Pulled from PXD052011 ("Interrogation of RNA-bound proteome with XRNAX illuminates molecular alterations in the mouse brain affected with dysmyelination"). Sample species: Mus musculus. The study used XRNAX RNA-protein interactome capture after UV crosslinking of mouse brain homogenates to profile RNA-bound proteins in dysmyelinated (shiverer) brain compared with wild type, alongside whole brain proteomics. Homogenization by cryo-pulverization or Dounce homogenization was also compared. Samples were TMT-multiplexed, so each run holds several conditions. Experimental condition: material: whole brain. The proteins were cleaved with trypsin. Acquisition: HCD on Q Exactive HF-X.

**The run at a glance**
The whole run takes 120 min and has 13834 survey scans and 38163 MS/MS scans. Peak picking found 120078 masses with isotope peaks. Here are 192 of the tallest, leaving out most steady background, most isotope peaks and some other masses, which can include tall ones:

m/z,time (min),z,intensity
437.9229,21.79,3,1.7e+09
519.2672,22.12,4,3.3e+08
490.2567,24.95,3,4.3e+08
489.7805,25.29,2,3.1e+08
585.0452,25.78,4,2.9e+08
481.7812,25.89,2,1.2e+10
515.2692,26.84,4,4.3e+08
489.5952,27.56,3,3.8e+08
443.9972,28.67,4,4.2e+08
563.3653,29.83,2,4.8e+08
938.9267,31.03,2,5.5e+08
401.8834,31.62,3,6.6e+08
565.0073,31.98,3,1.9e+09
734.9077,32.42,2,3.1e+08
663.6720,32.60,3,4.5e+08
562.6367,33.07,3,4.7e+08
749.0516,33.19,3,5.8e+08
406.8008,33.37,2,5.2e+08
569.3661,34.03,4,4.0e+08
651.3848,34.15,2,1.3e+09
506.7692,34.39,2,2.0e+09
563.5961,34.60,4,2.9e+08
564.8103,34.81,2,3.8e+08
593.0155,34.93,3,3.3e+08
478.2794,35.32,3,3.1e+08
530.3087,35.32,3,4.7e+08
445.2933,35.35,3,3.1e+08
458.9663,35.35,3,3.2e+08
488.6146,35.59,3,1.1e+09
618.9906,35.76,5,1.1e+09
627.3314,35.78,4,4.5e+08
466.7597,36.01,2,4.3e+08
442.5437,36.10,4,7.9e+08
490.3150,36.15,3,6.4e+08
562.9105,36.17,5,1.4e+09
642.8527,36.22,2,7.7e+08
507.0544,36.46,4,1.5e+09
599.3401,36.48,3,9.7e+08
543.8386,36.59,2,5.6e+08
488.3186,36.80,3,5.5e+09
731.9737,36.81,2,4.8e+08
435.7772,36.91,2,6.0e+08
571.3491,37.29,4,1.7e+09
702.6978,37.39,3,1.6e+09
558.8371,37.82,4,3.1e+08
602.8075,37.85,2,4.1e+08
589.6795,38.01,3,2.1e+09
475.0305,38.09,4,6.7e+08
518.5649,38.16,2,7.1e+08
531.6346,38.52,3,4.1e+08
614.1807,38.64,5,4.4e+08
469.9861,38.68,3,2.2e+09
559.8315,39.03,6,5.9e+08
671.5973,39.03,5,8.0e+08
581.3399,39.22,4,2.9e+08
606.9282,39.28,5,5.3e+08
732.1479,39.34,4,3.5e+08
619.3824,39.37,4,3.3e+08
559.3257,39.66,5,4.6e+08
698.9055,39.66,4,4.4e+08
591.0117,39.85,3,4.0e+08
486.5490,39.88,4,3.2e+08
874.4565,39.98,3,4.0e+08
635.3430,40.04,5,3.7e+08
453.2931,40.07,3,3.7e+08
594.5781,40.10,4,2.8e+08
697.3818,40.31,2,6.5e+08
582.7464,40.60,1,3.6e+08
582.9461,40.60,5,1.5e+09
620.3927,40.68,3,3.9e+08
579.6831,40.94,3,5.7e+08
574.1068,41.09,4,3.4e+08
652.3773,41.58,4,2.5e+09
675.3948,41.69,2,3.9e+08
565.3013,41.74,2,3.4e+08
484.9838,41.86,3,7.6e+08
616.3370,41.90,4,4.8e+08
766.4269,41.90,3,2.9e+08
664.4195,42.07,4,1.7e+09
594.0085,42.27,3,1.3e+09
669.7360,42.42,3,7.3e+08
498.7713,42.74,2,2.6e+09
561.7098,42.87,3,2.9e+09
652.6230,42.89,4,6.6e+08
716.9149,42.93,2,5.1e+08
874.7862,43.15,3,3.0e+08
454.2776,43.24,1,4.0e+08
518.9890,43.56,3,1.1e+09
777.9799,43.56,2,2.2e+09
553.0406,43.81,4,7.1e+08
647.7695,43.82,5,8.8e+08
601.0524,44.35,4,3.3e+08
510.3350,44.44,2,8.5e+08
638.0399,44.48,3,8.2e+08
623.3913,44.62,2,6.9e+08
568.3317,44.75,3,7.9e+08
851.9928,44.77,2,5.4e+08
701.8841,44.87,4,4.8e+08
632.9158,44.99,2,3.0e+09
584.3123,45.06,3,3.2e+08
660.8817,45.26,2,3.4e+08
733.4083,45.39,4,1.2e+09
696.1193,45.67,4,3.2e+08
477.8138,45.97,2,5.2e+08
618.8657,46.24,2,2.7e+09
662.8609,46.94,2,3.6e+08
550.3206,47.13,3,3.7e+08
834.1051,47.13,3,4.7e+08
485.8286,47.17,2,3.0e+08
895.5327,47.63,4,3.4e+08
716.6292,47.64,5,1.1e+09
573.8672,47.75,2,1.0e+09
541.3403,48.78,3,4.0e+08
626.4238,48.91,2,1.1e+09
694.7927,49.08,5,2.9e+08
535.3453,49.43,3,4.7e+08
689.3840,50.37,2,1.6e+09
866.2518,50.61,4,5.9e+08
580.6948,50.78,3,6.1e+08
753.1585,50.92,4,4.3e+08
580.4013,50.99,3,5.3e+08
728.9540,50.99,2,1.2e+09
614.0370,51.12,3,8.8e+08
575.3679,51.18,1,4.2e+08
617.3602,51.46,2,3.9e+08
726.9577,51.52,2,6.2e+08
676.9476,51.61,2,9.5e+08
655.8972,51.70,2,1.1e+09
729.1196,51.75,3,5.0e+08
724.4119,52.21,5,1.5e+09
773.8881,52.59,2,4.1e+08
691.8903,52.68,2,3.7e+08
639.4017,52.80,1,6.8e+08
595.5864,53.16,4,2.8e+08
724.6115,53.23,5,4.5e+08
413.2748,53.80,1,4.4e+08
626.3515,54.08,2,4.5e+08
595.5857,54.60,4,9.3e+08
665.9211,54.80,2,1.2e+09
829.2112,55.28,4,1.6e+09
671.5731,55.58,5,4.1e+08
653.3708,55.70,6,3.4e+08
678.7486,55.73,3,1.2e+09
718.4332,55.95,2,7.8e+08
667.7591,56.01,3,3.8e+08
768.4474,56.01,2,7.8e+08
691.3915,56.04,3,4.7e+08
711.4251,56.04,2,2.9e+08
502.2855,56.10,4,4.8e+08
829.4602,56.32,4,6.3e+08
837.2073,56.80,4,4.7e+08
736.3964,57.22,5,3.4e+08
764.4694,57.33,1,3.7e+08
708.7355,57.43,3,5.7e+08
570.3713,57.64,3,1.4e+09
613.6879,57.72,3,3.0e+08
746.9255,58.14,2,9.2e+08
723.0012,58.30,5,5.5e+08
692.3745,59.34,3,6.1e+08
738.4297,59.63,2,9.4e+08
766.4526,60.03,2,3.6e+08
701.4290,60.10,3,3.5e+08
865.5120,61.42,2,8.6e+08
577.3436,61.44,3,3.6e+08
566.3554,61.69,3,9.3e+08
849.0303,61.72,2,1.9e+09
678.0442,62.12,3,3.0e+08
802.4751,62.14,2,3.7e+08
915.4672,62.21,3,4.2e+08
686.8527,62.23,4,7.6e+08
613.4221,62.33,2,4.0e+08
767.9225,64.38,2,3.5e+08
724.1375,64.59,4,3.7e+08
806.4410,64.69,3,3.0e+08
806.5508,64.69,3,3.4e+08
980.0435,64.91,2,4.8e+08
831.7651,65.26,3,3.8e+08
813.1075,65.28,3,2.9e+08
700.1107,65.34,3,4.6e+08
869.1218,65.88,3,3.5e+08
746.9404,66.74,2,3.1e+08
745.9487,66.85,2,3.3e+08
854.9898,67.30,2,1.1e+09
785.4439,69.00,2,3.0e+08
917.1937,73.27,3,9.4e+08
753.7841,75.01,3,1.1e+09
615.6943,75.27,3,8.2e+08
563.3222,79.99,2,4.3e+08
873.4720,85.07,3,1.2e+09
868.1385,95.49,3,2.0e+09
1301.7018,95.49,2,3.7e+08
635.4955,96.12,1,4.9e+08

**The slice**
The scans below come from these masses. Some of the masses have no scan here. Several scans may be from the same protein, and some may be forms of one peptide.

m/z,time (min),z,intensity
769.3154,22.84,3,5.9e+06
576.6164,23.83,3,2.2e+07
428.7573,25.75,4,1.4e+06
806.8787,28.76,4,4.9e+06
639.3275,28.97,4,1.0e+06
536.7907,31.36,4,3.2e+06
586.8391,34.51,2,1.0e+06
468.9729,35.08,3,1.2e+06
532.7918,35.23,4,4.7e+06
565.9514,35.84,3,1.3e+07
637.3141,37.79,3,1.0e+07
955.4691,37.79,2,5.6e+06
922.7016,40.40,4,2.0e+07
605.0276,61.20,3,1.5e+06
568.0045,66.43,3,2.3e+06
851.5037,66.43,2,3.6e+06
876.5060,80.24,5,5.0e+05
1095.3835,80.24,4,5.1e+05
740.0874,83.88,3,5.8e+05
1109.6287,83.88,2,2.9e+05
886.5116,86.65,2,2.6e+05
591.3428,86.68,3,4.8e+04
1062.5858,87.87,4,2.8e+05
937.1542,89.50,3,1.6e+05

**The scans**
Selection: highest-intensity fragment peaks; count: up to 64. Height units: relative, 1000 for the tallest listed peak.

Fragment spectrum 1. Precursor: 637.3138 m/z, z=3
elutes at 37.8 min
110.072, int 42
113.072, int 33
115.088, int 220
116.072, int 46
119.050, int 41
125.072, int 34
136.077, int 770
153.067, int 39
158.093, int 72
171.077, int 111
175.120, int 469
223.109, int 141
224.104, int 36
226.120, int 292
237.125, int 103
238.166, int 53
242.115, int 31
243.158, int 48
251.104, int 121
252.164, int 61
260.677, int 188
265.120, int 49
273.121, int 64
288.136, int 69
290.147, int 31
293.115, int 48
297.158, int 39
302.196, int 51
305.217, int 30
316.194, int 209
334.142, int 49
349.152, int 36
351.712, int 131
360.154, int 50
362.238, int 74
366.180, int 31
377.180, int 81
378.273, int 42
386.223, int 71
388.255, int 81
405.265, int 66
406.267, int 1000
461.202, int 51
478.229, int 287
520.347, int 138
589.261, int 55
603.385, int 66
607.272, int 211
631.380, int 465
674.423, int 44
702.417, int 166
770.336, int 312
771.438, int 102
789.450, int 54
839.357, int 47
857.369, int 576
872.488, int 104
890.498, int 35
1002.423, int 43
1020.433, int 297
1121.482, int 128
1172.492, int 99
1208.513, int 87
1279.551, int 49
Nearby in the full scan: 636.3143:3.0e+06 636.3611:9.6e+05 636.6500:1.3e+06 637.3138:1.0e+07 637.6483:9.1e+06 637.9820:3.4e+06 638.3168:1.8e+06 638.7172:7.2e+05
Candidate peptides:
- [+304.2071]-TPQASTYSYETSDR	0.99
Source protein: Microtubule-associated protein 1B (Map1b, P14873)
What each peak is: 175.120 [y1]; 290.147 [y2]; 377.180 [y3]; 478.229 [y4]; 607.272 [y5]; 770.336 [y6]; 857.369 [y7]; 1020.433 [y8]; 1121.482 [y9]; 1208.513 [y10]; 1279.551 [y11]; 406.267 [b1]; 631.380 [b3]; 702.417 [b4]; 789.450 [b5]; 890.498 [b6]; 158.093 [y1-NH3]; 273.121 [y2-NH3]; 360.154 [y3-NH3]; 461.202 [y4-NH3]; 589.261 [y5-H2O]; 839.357 [y7-H2O]; 1002.423 [y8-H2O]; 771.438 [b5-H2O]; 872.488 [b6-H2O]; 378.273 [a1]; 603.385 [a3]; 674.423 [a4]; 223.109 [int YS-CO]; 226.120 [int PQ]; 237.125 [int TY-CO]; 251.104 [int YS]; 265.120 [int TY]; 293.115 [int YE]; 297.158 [int PQA]; 136.077 [Y immonium]; 305.217 [whole tag]

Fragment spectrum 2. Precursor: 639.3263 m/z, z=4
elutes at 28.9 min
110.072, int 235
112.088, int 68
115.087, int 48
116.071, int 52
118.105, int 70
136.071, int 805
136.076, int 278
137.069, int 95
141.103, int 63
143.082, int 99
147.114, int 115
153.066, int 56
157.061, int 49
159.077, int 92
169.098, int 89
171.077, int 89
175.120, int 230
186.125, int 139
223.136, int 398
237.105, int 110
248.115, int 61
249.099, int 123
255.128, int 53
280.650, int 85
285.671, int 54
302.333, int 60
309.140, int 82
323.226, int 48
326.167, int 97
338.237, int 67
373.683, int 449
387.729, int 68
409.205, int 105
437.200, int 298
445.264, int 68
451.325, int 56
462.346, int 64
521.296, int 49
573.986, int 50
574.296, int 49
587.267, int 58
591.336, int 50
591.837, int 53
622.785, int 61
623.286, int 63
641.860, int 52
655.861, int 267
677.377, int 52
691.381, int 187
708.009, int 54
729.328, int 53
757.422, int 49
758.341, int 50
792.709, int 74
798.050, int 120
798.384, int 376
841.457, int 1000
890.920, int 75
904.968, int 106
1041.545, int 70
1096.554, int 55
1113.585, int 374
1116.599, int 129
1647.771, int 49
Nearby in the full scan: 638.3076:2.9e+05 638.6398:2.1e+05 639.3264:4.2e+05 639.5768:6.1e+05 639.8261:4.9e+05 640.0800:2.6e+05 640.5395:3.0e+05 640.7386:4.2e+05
Candidate peptides:
- [+304.2071]-ESPRPPAAAEAPAGSDGEDGGRR	0.90
Source protein: La-related protein 1 (Larp1, Q6ZQ58)
What each peak is: 175.120 [y1]; 445.264 [y4]; 223.136 [y4²⁺]; 280.650 [y5²⁺]; 373.683 [y7²⁺]; 587.267 [y12²⁺]; 622.785 [y13²⁺]; 758.341 [y16²⁺]; 890.920 [y19²⁺]; 521.296 [b2]; 387.729 [b4²⁺]; 591.336 [b9²⁺]; 655.861 [b10²⁺]; 691.381 [b11²⁺]; 904.968 [b16²⁺]; 729.328 [y7-NH3]; 757.422 [b4-NH3]; 112.088 [R-NH3 immonium]; 591.837 [b9²⁺+i]; 623.286 [y13²⁺+i]

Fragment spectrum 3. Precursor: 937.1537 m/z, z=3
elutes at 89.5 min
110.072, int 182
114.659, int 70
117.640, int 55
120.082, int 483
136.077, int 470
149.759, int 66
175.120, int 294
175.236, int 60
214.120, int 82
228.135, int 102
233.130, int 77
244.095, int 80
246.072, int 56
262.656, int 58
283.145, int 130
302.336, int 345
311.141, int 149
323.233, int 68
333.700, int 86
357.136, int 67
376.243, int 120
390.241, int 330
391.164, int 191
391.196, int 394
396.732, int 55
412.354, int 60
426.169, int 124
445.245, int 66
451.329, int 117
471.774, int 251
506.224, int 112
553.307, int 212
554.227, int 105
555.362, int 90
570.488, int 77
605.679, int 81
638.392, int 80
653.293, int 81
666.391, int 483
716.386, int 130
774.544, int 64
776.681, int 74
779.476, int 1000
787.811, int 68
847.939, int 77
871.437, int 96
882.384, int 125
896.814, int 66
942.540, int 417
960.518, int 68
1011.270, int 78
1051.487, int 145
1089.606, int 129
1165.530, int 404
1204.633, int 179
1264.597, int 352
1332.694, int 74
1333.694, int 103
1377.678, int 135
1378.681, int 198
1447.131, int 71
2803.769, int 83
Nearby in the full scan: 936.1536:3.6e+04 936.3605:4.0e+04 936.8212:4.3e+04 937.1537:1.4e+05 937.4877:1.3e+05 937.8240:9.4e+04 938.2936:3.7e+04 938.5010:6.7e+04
Candidate peptides:
- [+304.2071]-TM[+15.9949]IIYFDQVLVNIGNNFDSER picked at isotope +1	0.99
Source protein: Cerebellin-1 (Cbln1, Q9R171)
What each peak is: 175.120 [y1]; 391.196 [y3]; 506.224 [y4]; 653.293 [y5]; 1051.487 [y9]; 1165.530 [y10]; 1264.597 [y11]; 1377.678 [y12]; 553.307 [b2]; 666.391 [b3]; 779.476 [b4]; 942.540 [b5]; 1089.606 [b6]; 1204.633 [b7]; 1332.694 [b8]; 638.392 [a3]; 214.120 [int VN]; 228.135 [int QV]; 244.095 [int DQ]; 283.145 [int YF-CO]; 311.141 [int YF]; 390.241 [int IIY]; 391.164 [int FDQ]; 426.169 [int YFD]; 554.227 [int YFDQ]; 120.082 [F immonium]; 136.077 [Y immonium]; 1333.694 [b8+i]; 1378.681 [y12+i]

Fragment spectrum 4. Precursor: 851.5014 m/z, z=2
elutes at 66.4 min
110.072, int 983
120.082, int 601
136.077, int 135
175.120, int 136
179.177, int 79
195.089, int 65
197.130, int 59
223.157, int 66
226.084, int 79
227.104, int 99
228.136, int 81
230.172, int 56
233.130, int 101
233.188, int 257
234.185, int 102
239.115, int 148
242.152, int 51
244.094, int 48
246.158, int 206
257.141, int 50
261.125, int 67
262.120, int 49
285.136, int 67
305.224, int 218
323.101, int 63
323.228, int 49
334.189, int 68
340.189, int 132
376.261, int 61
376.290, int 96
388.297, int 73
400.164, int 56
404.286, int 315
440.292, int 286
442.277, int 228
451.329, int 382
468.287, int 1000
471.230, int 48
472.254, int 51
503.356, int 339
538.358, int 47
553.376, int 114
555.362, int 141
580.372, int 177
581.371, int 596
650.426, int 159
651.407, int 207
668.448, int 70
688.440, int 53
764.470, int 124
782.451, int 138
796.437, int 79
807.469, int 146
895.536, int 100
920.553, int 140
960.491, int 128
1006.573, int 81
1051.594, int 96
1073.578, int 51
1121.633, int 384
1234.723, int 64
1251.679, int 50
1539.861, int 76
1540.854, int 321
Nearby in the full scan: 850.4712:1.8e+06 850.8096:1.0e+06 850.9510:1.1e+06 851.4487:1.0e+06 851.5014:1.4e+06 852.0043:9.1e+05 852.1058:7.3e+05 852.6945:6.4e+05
Candidate peptides:
- [+304.2071]-YLPELMAEK[+304.2071]	0.99
Source protein: KH domain-containing, RNA-binding, signal transduction-associated protein 1 (Khdrbs1, Q60749) (or a close relative)
What each peak is: 451.329 [y1]; 580.372 [y2]; 651.407 [y3]; 782.451 [y4]; 895.536 [y5]; 1121.633 [y7]; 1234.723 [y8]; 468.287 [b1]; 581.371 [b2]; 807.469 [b4]; 920.553 [b5]; 1051.594 [b6]; 1251.679 [b8]; 1006.573 [y6-H2O]; 440.292 [a1]; 553.376 [a2]; 650.426 [a3]; 340.189 [int LPE]; 136.077 [Y immonium]

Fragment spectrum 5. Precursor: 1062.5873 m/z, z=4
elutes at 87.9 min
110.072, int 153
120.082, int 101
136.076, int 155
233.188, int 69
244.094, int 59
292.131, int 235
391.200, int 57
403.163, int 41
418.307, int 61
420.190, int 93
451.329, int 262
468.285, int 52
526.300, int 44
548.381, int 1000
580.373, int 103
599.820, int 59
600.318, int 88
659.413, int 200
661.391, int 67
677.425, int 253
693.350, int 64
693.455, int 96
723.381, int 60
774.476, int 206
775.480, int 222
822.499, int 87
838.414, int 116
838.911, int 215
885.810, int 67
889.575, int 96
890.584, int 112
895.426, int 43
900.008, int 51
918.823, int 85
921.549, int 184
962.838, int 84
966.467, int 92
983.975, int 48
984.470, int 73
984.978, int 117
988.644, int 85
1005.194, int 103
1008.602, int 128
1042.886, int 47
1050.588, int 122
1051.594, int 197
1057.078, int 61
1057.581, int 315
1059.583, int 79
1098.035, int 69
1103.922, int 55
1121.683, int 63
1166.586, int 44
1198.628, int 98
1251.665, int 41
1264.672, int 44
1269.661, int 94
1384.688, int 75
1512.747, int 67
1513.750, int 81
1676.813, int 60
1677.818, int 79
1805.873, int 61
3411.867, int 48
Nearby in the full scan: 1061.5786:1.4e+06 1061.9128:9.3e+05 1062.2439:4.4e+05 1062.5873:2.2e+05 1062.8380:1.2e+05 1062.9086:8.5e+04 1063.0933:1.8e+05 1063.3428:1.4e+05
Against scan 4, this peptide measures about 2545.33 Da heavier. The peaks in common include that scan's b1, b6, b8, y1 and y2.
Candidate peptides:
- [+304.2071]-YLPELMAEK[+304.2071]DSLDPSFTHAMQLLSVEIEK[+304.2071]	0.99
Source protein: KH domain-containing, RNA-binding, signal transduction-associated protein 1 (Khdrbs1, Q60749)
What each peak is: 451.329 [y1]; 580.373 [y2]; 693.455 [y3]; 822.499 [y4]; 1008.602 [y6]; 1121.683 [y7]; 468.285 [b1]; 1051.594 [b6]; 1251.665 [b8]; 900.008 [b10²⁺]; 1057.581 [b13²⁺]; 918.823 [b19³⁺]; 1005.194 [b21³⁺]; 1042.886 [b22³⁺]; 1264.672 [b17-H2O²⁺]; 110.072 [H immonium]; 120.082 [F immonium]; 136.076 [Y immonium]

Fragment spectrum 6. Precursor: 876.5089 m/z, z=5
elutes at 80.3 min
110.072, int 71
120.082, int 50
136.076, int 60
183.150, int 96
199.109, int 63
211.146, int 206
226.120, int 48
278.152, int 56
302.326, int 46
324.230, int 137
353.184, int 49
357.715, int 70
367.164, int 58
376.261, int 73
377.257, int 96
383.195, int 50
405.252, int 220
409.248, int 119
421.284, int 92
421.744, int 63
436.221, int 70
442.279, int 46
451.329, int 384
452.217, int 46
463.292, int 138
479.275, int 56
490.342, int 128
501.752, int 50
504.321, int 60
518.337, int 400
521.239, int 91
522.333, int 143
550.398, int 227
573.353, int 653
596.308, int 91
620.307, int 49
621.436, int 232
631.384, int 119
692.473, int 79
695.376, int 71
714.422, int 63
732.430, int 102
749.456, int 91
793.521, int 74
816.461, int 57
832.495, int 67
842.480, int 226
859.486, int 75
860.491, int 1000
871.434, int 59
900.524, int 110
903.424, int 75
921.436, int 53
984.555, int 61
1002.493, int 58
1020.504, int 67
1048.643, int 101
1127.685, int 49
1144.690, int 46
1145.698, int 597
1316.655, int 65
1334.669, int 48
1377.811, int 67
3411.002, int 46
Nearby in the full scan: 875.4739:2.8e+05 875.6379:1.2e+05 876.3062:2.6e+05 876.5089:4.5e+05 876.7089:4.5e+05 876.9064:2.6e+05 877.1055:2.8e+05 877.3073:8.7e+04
Candidate peptides:
- [+304.2071]-ASPATQPPPLLPPSTPGPDATVVGSAPTPLLPPSATAAVK[+304.2071] picked at isotope +1	0.90
Source protein: KH domain-containing, RNA-binding, signal transduction-associated protein 1 (Khdrbs1, Q60749)
What each peak is: 451.329 [y1]; 550.398 [y2]; 621.436 [y3]; 692.473 [y4]; 793.521 [y5]; 1048.643 [y8]; 1145.698 [y9]; 573.353 [y9²⁺]; 376.261 [b1]; 463.292 [b2]; 631.384 [b4]; 732.430 [b5]; 860.491 [b6]; 1377.811 [b11]; 1127.685 [y9-H2O]; 714.422 [b5-H2O]; 842.480 [b6-H2O]; 832.495 [a6]; 183.150 [int PL-CO]; 199.109 [int TP]; 211.146 [int PL]; 226.120 [int QP]; 324.230 [int PLL]; 353.184 [int TPGP]; 367.164 [int PGPD]; 383.195 [int PPST]; 405.252 [int PPPL]; 409.248 [int PTPL]; 421.284 [int PPLL]; 518.337 [int PPPLL]; 522.333 [int PTPLL]

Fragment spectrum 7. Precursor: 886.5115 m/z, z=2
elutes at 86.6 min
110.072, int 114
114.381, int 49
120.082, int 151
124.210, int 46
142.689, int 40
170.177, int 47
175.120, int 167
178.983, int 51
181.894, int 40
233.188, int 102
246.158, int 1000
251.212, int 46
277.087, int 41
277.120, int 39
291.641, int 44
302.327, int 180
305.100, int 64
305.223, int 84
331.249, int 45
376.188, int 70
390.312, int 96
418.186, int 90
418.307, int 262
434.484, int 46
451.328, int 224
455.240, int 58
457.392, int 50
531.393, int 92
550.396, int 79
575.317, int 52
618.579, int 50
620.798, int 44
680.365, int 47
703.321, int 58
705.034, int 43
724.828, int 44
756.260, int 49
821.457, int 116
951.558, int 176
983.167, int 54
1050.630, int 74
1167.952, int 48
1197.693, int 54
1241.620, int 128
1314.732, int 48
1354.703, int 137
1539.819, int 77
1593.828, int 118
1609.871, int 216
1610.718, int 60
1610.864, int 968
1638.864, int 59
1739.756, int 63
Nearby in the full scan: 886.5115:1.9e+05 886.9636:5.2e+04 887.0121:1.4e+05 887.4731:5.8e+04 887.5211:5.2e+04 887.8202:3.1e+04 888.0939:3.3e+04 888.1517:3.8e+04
Candidate peptides:
- [+304.2071]-LLGSFEVFITDAR	0.99
Source protein: Ribosomal L1 domain-containing protein 1 (Rsl1d1, Q8BVY0)
What each peak is: 175.120 [y1]; 246.158 [y2]; 575.317 [y5]; 821.457 [y7]; 1241.620 [y11]; 1354.703 [y12]; 418.307 [b1]; 531.393 [b2]; 951.558 [b6]; 1050.630 [b7]; 1197.693 [b8]; 390.312 [a1]; 376.188 [int FEV]; 120.082 [F immonium]

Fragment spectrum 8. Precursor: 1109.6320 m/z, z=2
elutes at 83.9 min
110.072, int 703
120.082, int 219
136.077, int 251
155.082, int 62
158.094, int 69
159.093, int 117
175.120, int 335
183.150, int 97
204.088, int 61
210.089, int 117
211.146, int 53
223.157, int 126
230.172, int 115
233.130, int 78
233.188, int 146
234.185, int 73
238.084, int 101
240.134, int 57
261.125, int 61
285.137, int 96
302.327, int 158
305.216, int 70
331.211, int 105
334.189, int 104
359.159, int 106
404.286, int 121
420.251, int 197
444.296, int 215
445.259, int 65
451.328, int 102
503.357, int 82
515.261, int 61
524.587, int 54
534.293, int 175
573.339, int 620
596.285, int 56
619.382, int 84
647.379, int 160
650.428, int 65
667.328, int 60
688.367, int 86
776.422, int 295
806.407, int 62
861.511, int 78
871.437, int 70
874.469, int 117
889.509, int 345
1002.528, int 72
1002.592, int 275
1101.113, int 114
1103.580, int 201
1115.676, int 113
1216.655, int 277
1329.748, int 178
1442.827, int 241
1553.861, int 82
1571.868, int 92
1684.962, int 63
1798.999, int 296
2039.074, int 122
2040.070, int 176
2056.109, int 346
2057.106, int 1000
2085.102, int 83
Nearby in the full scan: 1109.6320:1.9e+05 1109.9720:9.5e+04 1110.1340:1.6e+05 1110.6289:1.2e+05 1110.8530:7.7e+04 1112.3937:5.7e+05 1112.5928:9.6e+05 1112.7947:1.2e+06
Candidate peptides:
- [+304.2071]-DNLELILTQSVDEIGVR	0.99
Source protein: Large ribosomal subunit protein bL9m (Mrpl9, Q99N94)
What each peak is: 175.120 [y1]; 331.211 [y3]; 444.296 [y4]; 573.339 [y5]; 688.367 [y6]; 874.469 [y8]; 1002.528 [y9]; 1103.580 [y10]; 1216.655 [y11]; 1329.748 [y12]; 1442.827 [y13]; 1571.868 [y14]; 1684.962 [y15]; 1798.999 [y16]; 420.251 [b1]; 534.293 [b2]; 647.379 [b3]; 776.422 [b4]; 889.509 [b5]; 1002.592 [b6]; 1115.676 [b7]; 158.094 [y1-NH3]; 1553.861 [y14-H2O]; 619.382 [a3]; 861.511 [a5]; 1101.113 [prec-NH3²⁺]; 305.216 [whole tag]

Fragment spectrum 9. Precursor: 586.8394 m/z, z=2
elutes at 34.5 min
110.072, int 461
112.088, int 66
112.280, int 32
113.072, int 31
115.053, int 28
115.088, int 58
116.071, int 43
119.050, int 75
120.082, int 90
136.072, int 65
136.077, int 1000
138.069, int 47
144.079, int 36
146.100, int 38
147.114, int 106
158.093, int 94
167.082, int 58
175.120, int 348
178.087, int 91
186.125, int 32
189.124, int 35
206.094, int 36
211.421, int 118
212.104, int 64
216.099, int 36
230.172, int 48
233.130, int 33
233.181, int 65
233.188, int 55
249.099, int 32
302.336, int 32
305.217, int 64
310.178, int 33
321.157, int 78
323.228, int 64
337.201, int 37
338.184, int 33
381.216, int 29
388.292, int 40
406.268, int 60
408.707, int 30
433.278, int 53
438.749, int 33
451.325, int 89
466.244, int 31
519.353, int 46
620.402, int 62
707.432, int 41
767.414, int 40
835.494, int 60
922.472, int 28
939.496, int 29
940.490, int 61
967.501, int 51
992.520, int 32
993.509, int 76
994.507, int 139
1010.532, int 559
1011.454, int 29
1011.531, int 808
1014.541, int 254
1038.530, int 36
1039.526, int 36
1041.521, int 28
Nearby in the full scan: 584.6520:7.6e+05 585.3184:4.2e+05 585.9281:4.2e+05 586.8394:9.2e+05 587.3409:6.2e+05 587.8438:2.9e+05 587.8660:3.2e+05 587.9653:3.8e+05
Candidate peptides:
- [+304.2071]-TLTSQYR	0.98
Source protein: Embigin (Emb, P21995)
What each peak is: 175.120 [y1]; 338.184 [y2]; 466.244 [y3]; 767.414 [y6]; 406.268 [b1]; 519.353 [b2]; 620.402 [b3]; 707.432 [b4]; 835.494 [b5]; 158.093 [y1-NH3]; 321.157 [y2-NH3]; 112.088 [R-NH3 immonium]; 136.077 [Y immonium]; 305.217 [whole tag]

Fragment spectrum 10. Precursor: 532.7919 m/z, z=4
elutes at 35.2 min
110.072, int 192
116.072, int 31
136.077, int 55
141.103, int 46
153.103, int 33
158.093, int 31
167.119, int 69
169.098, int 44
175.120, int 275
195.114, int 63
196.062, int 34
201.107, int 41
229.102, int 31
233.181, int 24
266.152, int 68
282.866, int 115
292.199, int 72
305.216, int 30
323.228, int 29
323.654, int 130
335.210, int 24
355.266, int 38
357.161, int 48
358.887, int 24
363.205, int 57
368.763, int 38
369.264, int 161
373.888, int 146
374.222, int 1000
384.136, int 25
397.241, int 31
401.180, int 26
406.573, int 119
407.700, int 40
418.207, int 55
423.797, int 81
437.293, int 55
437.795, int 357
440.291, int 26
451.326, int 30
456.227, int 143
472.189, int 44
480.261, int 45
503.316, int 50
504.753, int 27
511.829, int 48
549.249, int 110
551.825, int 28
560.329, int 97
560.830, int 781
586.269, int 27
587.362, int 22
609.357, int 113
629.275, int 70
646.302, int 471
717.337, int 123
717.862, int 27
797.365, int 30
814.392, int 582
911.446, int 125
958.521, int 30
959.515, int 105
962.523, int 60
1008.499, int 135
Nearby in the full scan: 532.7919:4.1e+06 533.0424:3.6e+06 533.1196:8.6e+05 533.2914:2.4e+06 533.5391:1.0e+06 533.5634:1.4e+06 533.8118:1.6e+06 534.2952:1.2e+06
Candidate peptides:
- [+304.2071]-K[+304.2071]HMDPPPAPMQDR	0.99
Source protein: Microtubule-associated protein 1B (Map1b, P14873)
What each peak is: 175.120 [y1]; 418.207 [y3]; 549.249 [y4]; 646.302 [y5]; 323.654 [y5²⁺]; 717.337 [y6]; 814.392 [y7]; 407.700 [y7²⁺]; 911.446 [y8]; 456.227 [y8²⁺]; 1008.499 [y9]; 504.753 [y9²⁺]; 369.264 [b1²⁺]; 437.795 [b2²⁺]; 292.199 [b2³⁺]; 503.316 [b3²⁺]; 560.830 [b4²⁺]; 374.222 [b4³⁺]; 609.357 [b5²⁺]; 406.573 [b5³⁺]; 158.093 [y1-NH3]; 401.180 [y3-NH3]; 629.275 [y5-NH3]; 797.365 [y7-NH3]; 551.825 [b4-H2O²⁺]; 141.103 [int PA-CO]; 167.119 [int PP-CO]; 169.098 [int PA]; 195.114 [int PP]; 201.107 [int PM-CO]; 229.102 [int PM]; 266.152 [int PPA]; 357.161 [int PMQ]; 363.205 [int PPPA]; 384.136 [int HMD]; 472.189 [int PMQD]; 110.072 [H immonium]; 305.216 [whole tag]

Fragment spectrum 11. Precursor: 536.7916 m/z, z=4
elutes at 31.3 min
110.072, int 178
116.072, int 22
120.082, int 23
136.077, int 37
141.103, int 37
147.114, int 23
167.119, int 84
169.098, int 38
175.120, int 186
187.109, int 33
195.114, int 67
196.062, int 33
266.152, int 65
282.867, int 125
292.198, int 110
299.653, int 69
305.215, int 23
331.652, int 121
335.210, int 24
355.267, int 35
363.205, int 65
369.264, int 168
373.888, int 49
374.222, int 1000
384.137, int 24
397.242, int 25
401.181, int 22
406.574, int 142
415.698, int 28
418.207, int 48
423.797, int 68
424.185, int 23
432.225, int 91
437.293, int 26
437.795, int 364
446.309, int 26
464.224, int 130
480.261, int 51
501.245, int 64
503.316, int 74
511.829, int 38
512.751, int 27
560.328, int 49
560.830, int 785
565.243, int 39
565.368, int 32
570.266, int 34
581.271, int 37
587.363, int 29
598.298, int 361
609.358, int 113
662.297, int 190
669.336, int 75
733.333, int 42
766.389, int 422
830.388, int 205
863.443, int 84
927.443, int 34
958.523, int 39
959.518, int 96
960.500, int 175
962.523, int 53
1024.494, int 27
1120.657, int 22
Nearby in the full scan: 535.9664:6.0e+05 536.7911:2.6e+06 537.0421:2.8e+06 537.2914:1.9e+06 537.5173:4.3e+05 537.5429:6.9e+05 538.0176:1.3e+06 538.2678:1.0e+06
Relative to scan 10, the neutral mass is about 16.00 Da heavier. The peaks in common include scan 10's b2³⁺, b3²⁺, b4²⁺, b4³⁺, b5²⁺, b5³⁺, y1 and y3. Moved by the same mass, divided by the ion's charge: scan 10's y4 to 565.243, y5 to 662.297, y5²⁺ to 331.652, y6 to 733.333, y7 to 830.388.
Candidate peptides:
- [+304.2071]-K[+304.2071]HMDPPPAPM[+15.9949]QDR	0.98
Source protein: Microtubule-associated protein 1B (Map1b, P14873)
What each peak is: 175.120 [y1]; 418.207 [y3]; 565.243 [y4]; 662.297 [y5]; 331.652 [y5²⁺]; 733.333 [y6]; 830.388 [y7]; 415.698 [y7²⁺]; 927.443 [y8]; 464.224 [y8²⁺]; 1024.494 [y9]; 512.751 [y9²⁺]; 570.266 [y10²⁺]; 369.264 [b1²⁺]; 437.795 [b2²⁺]; 292.198 [b2³⁺]; 503.316 [b3²⁺]; 1120.657 [b4]; 560.830 [b4²⁺]; 374.222 [b4³⁺]; 609.358 [b5²⁺]; 406.574 [b5³⁺]; 401.181 [y3-NH3]; 501.245 [y4-CH4SO]; 598.298 [y5-CH4SO]; 299.653 [y5-CH4SO²⁺]; 669.336 [y6-CH4SO]; 766.389 [y7-CH4SO]; 863.443 [y8-CH4SO]; 432.225 [y8-CH4SO²⁺]; 960.500 [y9-CH4SO]; 141.103 [int PA-CO]; 167.119 [int PP-CO]; 169.098 [int PA]; 195.114 [int PP]; 266.152 [int PPA]; 363.205 [int PPPA]; 384.137 [int HMD]; 110.072 [H immonium]; 305.215 [whole tag]

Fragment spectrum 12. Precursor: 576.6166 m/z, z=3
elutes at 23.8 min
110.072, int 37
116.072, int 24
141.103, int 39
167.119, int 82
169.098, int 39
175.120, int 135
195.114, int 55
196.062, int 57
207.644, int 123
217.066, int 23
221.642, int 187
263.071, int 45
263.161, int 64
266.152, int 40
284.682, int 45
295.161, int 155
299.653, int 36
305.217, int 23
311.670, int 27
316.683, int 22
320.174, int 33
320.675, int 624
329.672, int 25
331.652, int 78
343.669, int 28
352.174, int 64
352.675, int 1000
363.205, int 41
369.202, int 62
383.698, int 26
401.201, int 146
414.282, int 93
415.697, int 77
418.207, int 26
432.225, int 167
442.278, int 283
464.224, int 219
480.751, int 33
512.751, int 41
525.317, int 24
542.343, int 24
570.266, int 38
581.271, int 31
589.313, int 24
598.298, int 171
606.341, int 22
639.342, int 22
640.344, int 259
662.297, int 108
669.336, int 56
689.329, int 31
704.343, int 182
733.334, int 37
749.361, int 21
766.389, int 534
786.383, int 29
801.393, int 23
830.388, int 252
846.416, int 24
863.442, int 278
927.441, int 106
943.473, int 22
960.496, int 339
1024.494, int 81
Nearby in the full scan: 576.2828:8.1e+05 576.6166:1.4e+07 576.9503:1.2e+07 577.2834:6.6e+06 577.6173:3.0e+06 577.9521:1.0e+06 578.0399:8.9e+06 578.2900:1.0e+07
Against scan 11, the neutral mass is about 416.31 Da lighter. Recurring here: scan 11's y6, y7, y7²⁺, y8, y8²⁺, y9, y9²⁺ and y10²⁺. Moved by the same mass, divided by the ion's charge: that scan's b3²⁺ to 295.161 (b2²⁺ here), b4 to 704.343 (b3 here), b4²⁺ to 352.675 (b3²⁺ here), b5²⁺ to 401.201 (b4²⁺ here).
Candidate peptides:
- [+304.2071]-HM[+15.9949]DPPPAPM[+15.9949]QDR	0.99
Source protein: Microtubule-associated protein 1B (Map1b, P14873)
What each peak is: 175.120 [y1]; 418.207 [y3]; 662.297 [y5]; 331.652 [y5²⁺]; 733.334 [y6]; 830.388 [y7]; 415.697 [y7²⁺]; 927.441 [y8]; 464.224 [y8²⁺]; 1024.494 [y9]; 512.751 [y9²⁺]; 570.266 [y10²⁺]; 442.278 [b1]; 221.642 [b1²⁺]; 589.313 [b2]; 295.161 [b2²⁺]; 704.343 [b3]; 352.675 [b3²⁺]; 801.393 [b4]; 401.201 [b4²⁺]; 598.298 [y5-CH4SO]; 299.653 [y5-CH4SO²⁺]; 669.336 [y6-CH4SO]; 766.389 [y7-CH4SO]; 383.698 [y7-CH4SO²⁺]; 863.442 [y8-CH4SO]; 432.225 [y8-CH4SO²⁺]; 960.496 [y9-CH4SO]; 480.751 [y9-CH4SO²⁺]; 525.317 [b2-CH4SO]; 640.344 [b3-CH4SO]; 343.669 [b3-H2O²⁺]; 414.282 [a1]; 141.103 [int PA-CO]; 167.119 [int PP-CO]; 169.098 [int PA]; 195.114 [int PP]; 263.071 [int M[+15.9949]D]; 266.152 [int PPA]; 363.205 [int PPPA]; 110.072 [H immonium]; 305.217 [whole tag]

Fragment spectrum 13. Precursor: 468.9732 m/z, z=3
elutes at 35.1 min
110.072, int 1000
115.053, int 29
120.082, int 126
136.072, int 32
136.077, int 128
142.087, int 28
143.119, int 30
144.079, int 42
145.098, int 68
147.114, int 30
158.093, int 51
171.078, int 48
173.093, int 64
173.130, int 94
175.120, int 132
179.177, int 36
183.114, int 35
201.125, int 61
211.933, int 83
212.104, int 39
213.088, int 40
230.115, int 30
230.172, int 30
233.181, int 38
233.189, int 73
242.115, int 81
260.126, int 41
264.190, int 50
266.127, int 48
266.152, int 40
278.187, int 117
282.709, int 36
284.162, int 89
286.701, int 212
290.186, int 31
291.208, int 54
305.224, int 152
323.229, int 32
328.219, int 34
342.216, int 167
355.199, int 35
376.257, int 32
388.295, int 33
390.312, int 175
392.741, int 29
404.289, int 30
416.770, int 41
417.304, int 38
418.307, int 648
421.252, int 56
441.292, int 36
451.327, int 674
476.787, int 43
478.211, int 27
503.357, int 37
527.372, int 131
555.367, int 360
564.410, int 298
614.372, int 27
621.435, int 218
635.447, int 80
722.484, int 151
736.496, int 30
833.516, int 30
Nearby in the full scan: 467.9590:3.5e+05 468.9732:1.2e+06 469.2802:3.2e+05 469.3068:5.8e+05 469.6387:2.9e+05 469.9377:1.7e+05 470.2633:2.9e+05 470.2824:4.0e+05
Candidate peptides:
- [+304.2071]-IHQTGLK[+304.2071]	0.98
Source protein: Regulator of nonsense transcripts 1 (Upf1, Q9EPU0)
What each peak is: 451.327 [y1]; 564.410 [y2]; 282.709 [y2²⁺]; 621.435 [y3]; 722.484 [y4]; 418.307 [b1]; 555.367 [b2]; 278.187 [b2²⁺]; 342.216 [b3²⁺]; 392.741 [b4²⁺]; 421.252 [b5²⁺]; 833.516 [y5-NH3]; 416.770 [y5-H2O²⁺]; 390.312 [a1]; 527.372 [a2]; 212.104 [int QT-H2O]; 230.115 [int QT]; 266.127 [int HQ]; 110.072 [H immonium]

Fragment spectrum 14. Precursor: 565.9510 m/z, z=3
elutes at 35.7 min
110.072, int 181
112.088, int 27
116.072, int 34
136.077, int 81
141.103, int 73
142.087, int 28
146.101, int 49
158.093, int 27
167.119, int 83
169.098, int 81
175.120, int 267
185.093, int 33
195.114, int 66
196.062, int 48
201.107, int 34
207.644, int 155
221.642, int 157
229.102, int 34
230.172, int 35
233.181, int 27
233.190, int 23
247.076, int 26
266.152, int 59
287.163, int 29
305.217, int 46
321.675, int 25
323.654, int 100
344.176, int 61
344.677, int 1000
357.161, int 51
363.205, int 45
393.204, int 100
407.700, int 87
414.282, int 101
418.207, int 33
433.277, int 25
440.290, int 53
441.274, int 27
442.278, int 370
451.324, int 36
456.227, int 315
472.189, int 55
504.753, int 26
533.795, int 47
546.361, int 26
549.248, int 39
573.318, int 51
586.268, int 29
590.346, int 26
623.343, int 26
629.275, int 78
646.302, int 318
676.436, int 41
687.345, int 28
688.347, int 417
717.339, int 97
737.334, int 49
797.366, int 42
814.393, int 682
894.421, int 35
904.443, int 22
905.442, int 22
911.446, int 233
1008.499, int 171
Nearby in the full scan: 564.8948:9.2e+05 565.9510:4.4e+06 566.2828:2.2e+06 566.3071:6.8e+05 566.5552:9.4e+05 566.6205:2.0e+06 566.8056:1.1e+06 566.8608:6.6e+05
Compared with scan 12, the neutral mass is about 32.00 Da lighter. The peaks in common include scan 12's b1, b1²⁺, y1 and y3.
Candidate peptides:
- [+304.2071]-HMDPPPAPMQDR	0.99
Source protein: Microtubule-associated protein 1B (Map1b, P14873)
What each peak is: 175.120 [y1]; 418.207 [y3]; 549.248 [y4]; 646.302 [y5]; 323.654 [y5²⁺]; 717.339 [y6]; 814.393 [y7]; 407.700 [y7²⁺]; 911.446 [y8]; 456.227 [y8²⁺]; 1008.499 [y9]; 504.753 [y9²⁺]; 442.278 [b1]; 221.642 [b1²⁺]; 573.318 [b2]; 287.163 [b2²⁺]; 688.347 [b3]; 344.677 [b3²⁺]; 393.204 [b4²⁺]; 158.093 [y1-NH3]; 629.275 [y5-NH3]; 797.366 [y7-NH3]; 894.421 [y8-NH3]; 414.282 [a1]; 141.103 [int PA-CO]; 167.119 [int PP-CO]; 169.098 [int PA]; 195.114 [int PP]; 201.107 [int PM-CO]; 229.102 [int PM]; 247.076 [int MD]; 266.152 [int PPA]; 357.161 [int PMQ]; 363.205 [int PPPA]; 472.189 [int PMQD]; 110.072 [H immonium]; 112.088 [R-NH3 immonium]; 305.217 [whole tag]

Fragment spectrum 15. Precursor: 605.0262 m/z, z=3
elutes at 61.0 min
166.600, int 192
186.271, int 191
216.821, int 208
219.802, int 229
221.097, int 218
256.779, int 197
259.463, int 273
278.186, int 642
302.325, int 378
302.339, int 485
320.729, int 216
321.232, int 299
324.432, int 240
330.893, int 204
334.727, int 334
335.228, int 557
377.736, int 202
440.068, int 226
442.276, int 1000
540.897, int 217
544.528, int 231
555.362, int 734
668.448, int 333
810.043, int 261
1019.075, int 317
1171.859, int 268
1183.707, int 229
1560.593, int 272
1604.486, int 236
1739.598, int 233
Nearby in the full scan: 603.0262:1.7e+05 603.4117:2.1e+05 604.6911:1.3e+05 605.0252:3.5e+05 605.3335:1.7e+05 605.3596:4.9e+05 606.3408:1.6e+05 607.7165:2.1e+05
Candidate peptides: not identified

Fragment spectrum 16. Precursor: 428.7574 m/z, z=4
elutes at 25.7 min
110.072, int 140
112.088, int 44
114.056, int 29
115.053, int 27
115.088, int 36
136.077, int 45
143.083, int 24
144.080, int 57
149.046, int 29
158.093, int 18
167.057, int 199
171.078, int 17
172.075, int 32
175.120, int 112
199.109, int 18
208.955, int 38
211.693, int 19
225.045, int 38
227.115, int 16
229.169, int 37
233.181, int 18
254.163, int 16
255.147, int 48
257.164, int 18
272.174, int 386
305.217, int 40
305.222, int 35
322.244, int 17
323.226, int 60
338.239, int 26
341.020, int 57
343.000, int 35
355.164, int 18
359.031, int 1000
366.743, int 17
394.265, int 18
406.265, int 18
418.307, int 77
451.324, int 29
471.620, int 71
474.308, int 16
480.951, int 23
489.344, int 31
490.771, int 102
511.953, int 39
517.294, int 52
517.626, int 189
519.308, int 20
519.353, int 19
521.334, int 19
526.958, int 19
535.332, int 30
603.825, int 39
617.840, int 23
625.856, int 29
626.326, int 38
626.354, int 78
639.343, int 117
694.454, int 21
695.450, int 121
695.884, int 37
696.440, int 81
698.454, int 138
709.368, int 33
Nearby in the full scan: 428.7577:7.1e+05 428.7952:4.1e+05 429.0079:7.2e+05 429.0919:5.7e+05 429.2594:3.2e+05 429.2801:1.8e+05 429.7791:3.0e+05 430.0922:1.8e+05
Candidate peptides:
- [+304.2071]-LASRPTRPQEPR	0.90
Source protein: La-related protein 1 (Larp1, Q6ZQ58)
What each peak is: 175.120 [y1]; 272.174 [y2]; 626.326 [y5]; 490.771 [y8²⁺]; 418.307 [b1]; 489.344 [b2]; 366.743 [b4²⁺]; 480.951 [b10³⁺]; 158.093 [y1-NH3]; 254.163 [y2-H2O]; 255.147 [y2-NH3]; 603.825 [y10-NH3²⁺]; 639.343 [y11-NH3²⁺]; 406.265 [b5-H2O²⁺]; 535.332 [b7-NH3²⁺]; 355.164 [int PQE]; 709.368 [int PTRPQE]; 112.088 [R-NH3 immonium]; 305.217 [whole tag]

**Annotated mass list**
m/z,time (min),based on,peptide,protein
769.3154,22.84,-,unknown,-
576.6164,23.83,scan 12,[+304.2071]-HM[+15.9949]DPPPAPM[+15.9949]QDR,Map1b
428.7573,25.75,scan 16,[+304.2071]-LASRPTRPQEPR,Larp1
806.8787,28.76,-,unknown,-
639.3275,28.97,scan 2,[+304.2071]-ESPRPPAAAEAPAGSDGEDGGRR,Larp1
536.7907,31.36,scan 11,[+304.2071]-K[+304.2071]HMDPPPAPM[+15.9949]QDR,Map1b
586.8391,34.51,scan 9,[+304.2071]-TLTSQYR,Emb
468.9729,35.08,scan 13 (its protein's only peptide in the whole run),[+304.2071]-IHQTGLK[+304.2071],Upf1 (rests on one peptide)
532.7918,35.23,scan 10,[+304.2071]-K[+304.2071]HMDPPPAPMQDR,Map1b
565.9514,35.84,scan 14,[+304.2071]-HMDPPPAPMQDR,Map1b
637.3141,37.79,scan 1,[+304.2071]-TPQASTYSYETSDR,Map1b
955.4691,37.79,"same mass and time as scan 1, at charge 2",[+304.2071]-TPQASTYSYETSDR,Map1b
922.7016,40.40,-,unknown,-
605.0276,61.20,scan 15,unknown,-
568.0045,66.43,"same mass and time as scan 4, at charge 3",[+304.2071]-YLPELMAEK[+304.2071],Khdrbs1 (or a close relative)
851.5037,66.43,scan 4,[+304.2071]-YLPELMAEK[+304.2071],Khdrbs1 (or a close relative)
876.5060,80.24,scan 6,[+304.2071]-ASPATQPPPLLPPSTPGPDATVVGSAPTPLLPPSATAAVK[+304.2071] picked at isotope +1,Khdrbs1
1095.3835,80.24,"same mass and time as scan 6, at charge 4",[+304.2071]-ASPATQPPPLLPPSTPGPDATVVGSAPTPLLPPSATAAVK[+304.2071] picked at isotope +1,Khdrbs1
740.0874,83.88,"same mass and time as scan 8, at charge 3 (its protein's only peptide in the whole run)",[+304.2071]-DNLELILTQSVDEIGVR,Mrpl9 (rests on one peptide)
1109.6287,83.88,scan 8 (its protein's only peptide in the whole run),[+304.2071]-DNLELILTQSVDEIGVR,Mrpl9 (rests on one peptide)
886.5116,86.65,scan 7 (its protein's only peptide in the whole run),[+304.2071]-LLGSFEVFITDAR,Rsl1d1 (rests on one peptide)
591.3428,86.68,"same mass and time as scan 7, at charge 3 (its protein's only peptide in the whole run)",[+304.2071]-LLGSFEVFITDAR,Rsl1d1 (rests on one peptide)
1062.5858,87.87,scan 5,[+304.2071]-YLPELMAEK[+304.2071]DSLDPSFTHAMQLLSVEIEK[+304.2071],Khdrbs1
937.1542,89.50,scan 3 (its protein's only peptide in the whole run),[+304.2071]-TM[+15.9949]IIYFDQVLVNIGNNFDSER picked at isotope +1,Cbln1 (rests on one peptide)

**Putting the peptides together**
- Scans 1, 10, 11, 12 and 14: 3 peptides of Microtubule-associated protein 1B (Map1b, P14873). These scans cover residues 2047-2060 and 2192-2204 of its 2464 residues.
- Scans 2 and 16: 2 peptides of La-related protein 1 (Larp1, Q6ZQ58). These scans cover residues 67-89 and 241-252 of its 1072 residues.
- Scans 4, 5 and 6: 3 peptides of KH domain-containing, RNA-binding, signal transduction-associated protein 1 (Khdrbs1, Q60749). These scans cover residues 57-96 and 103-131 of its 443 residues. 1 of the peptides could also come from a close relative.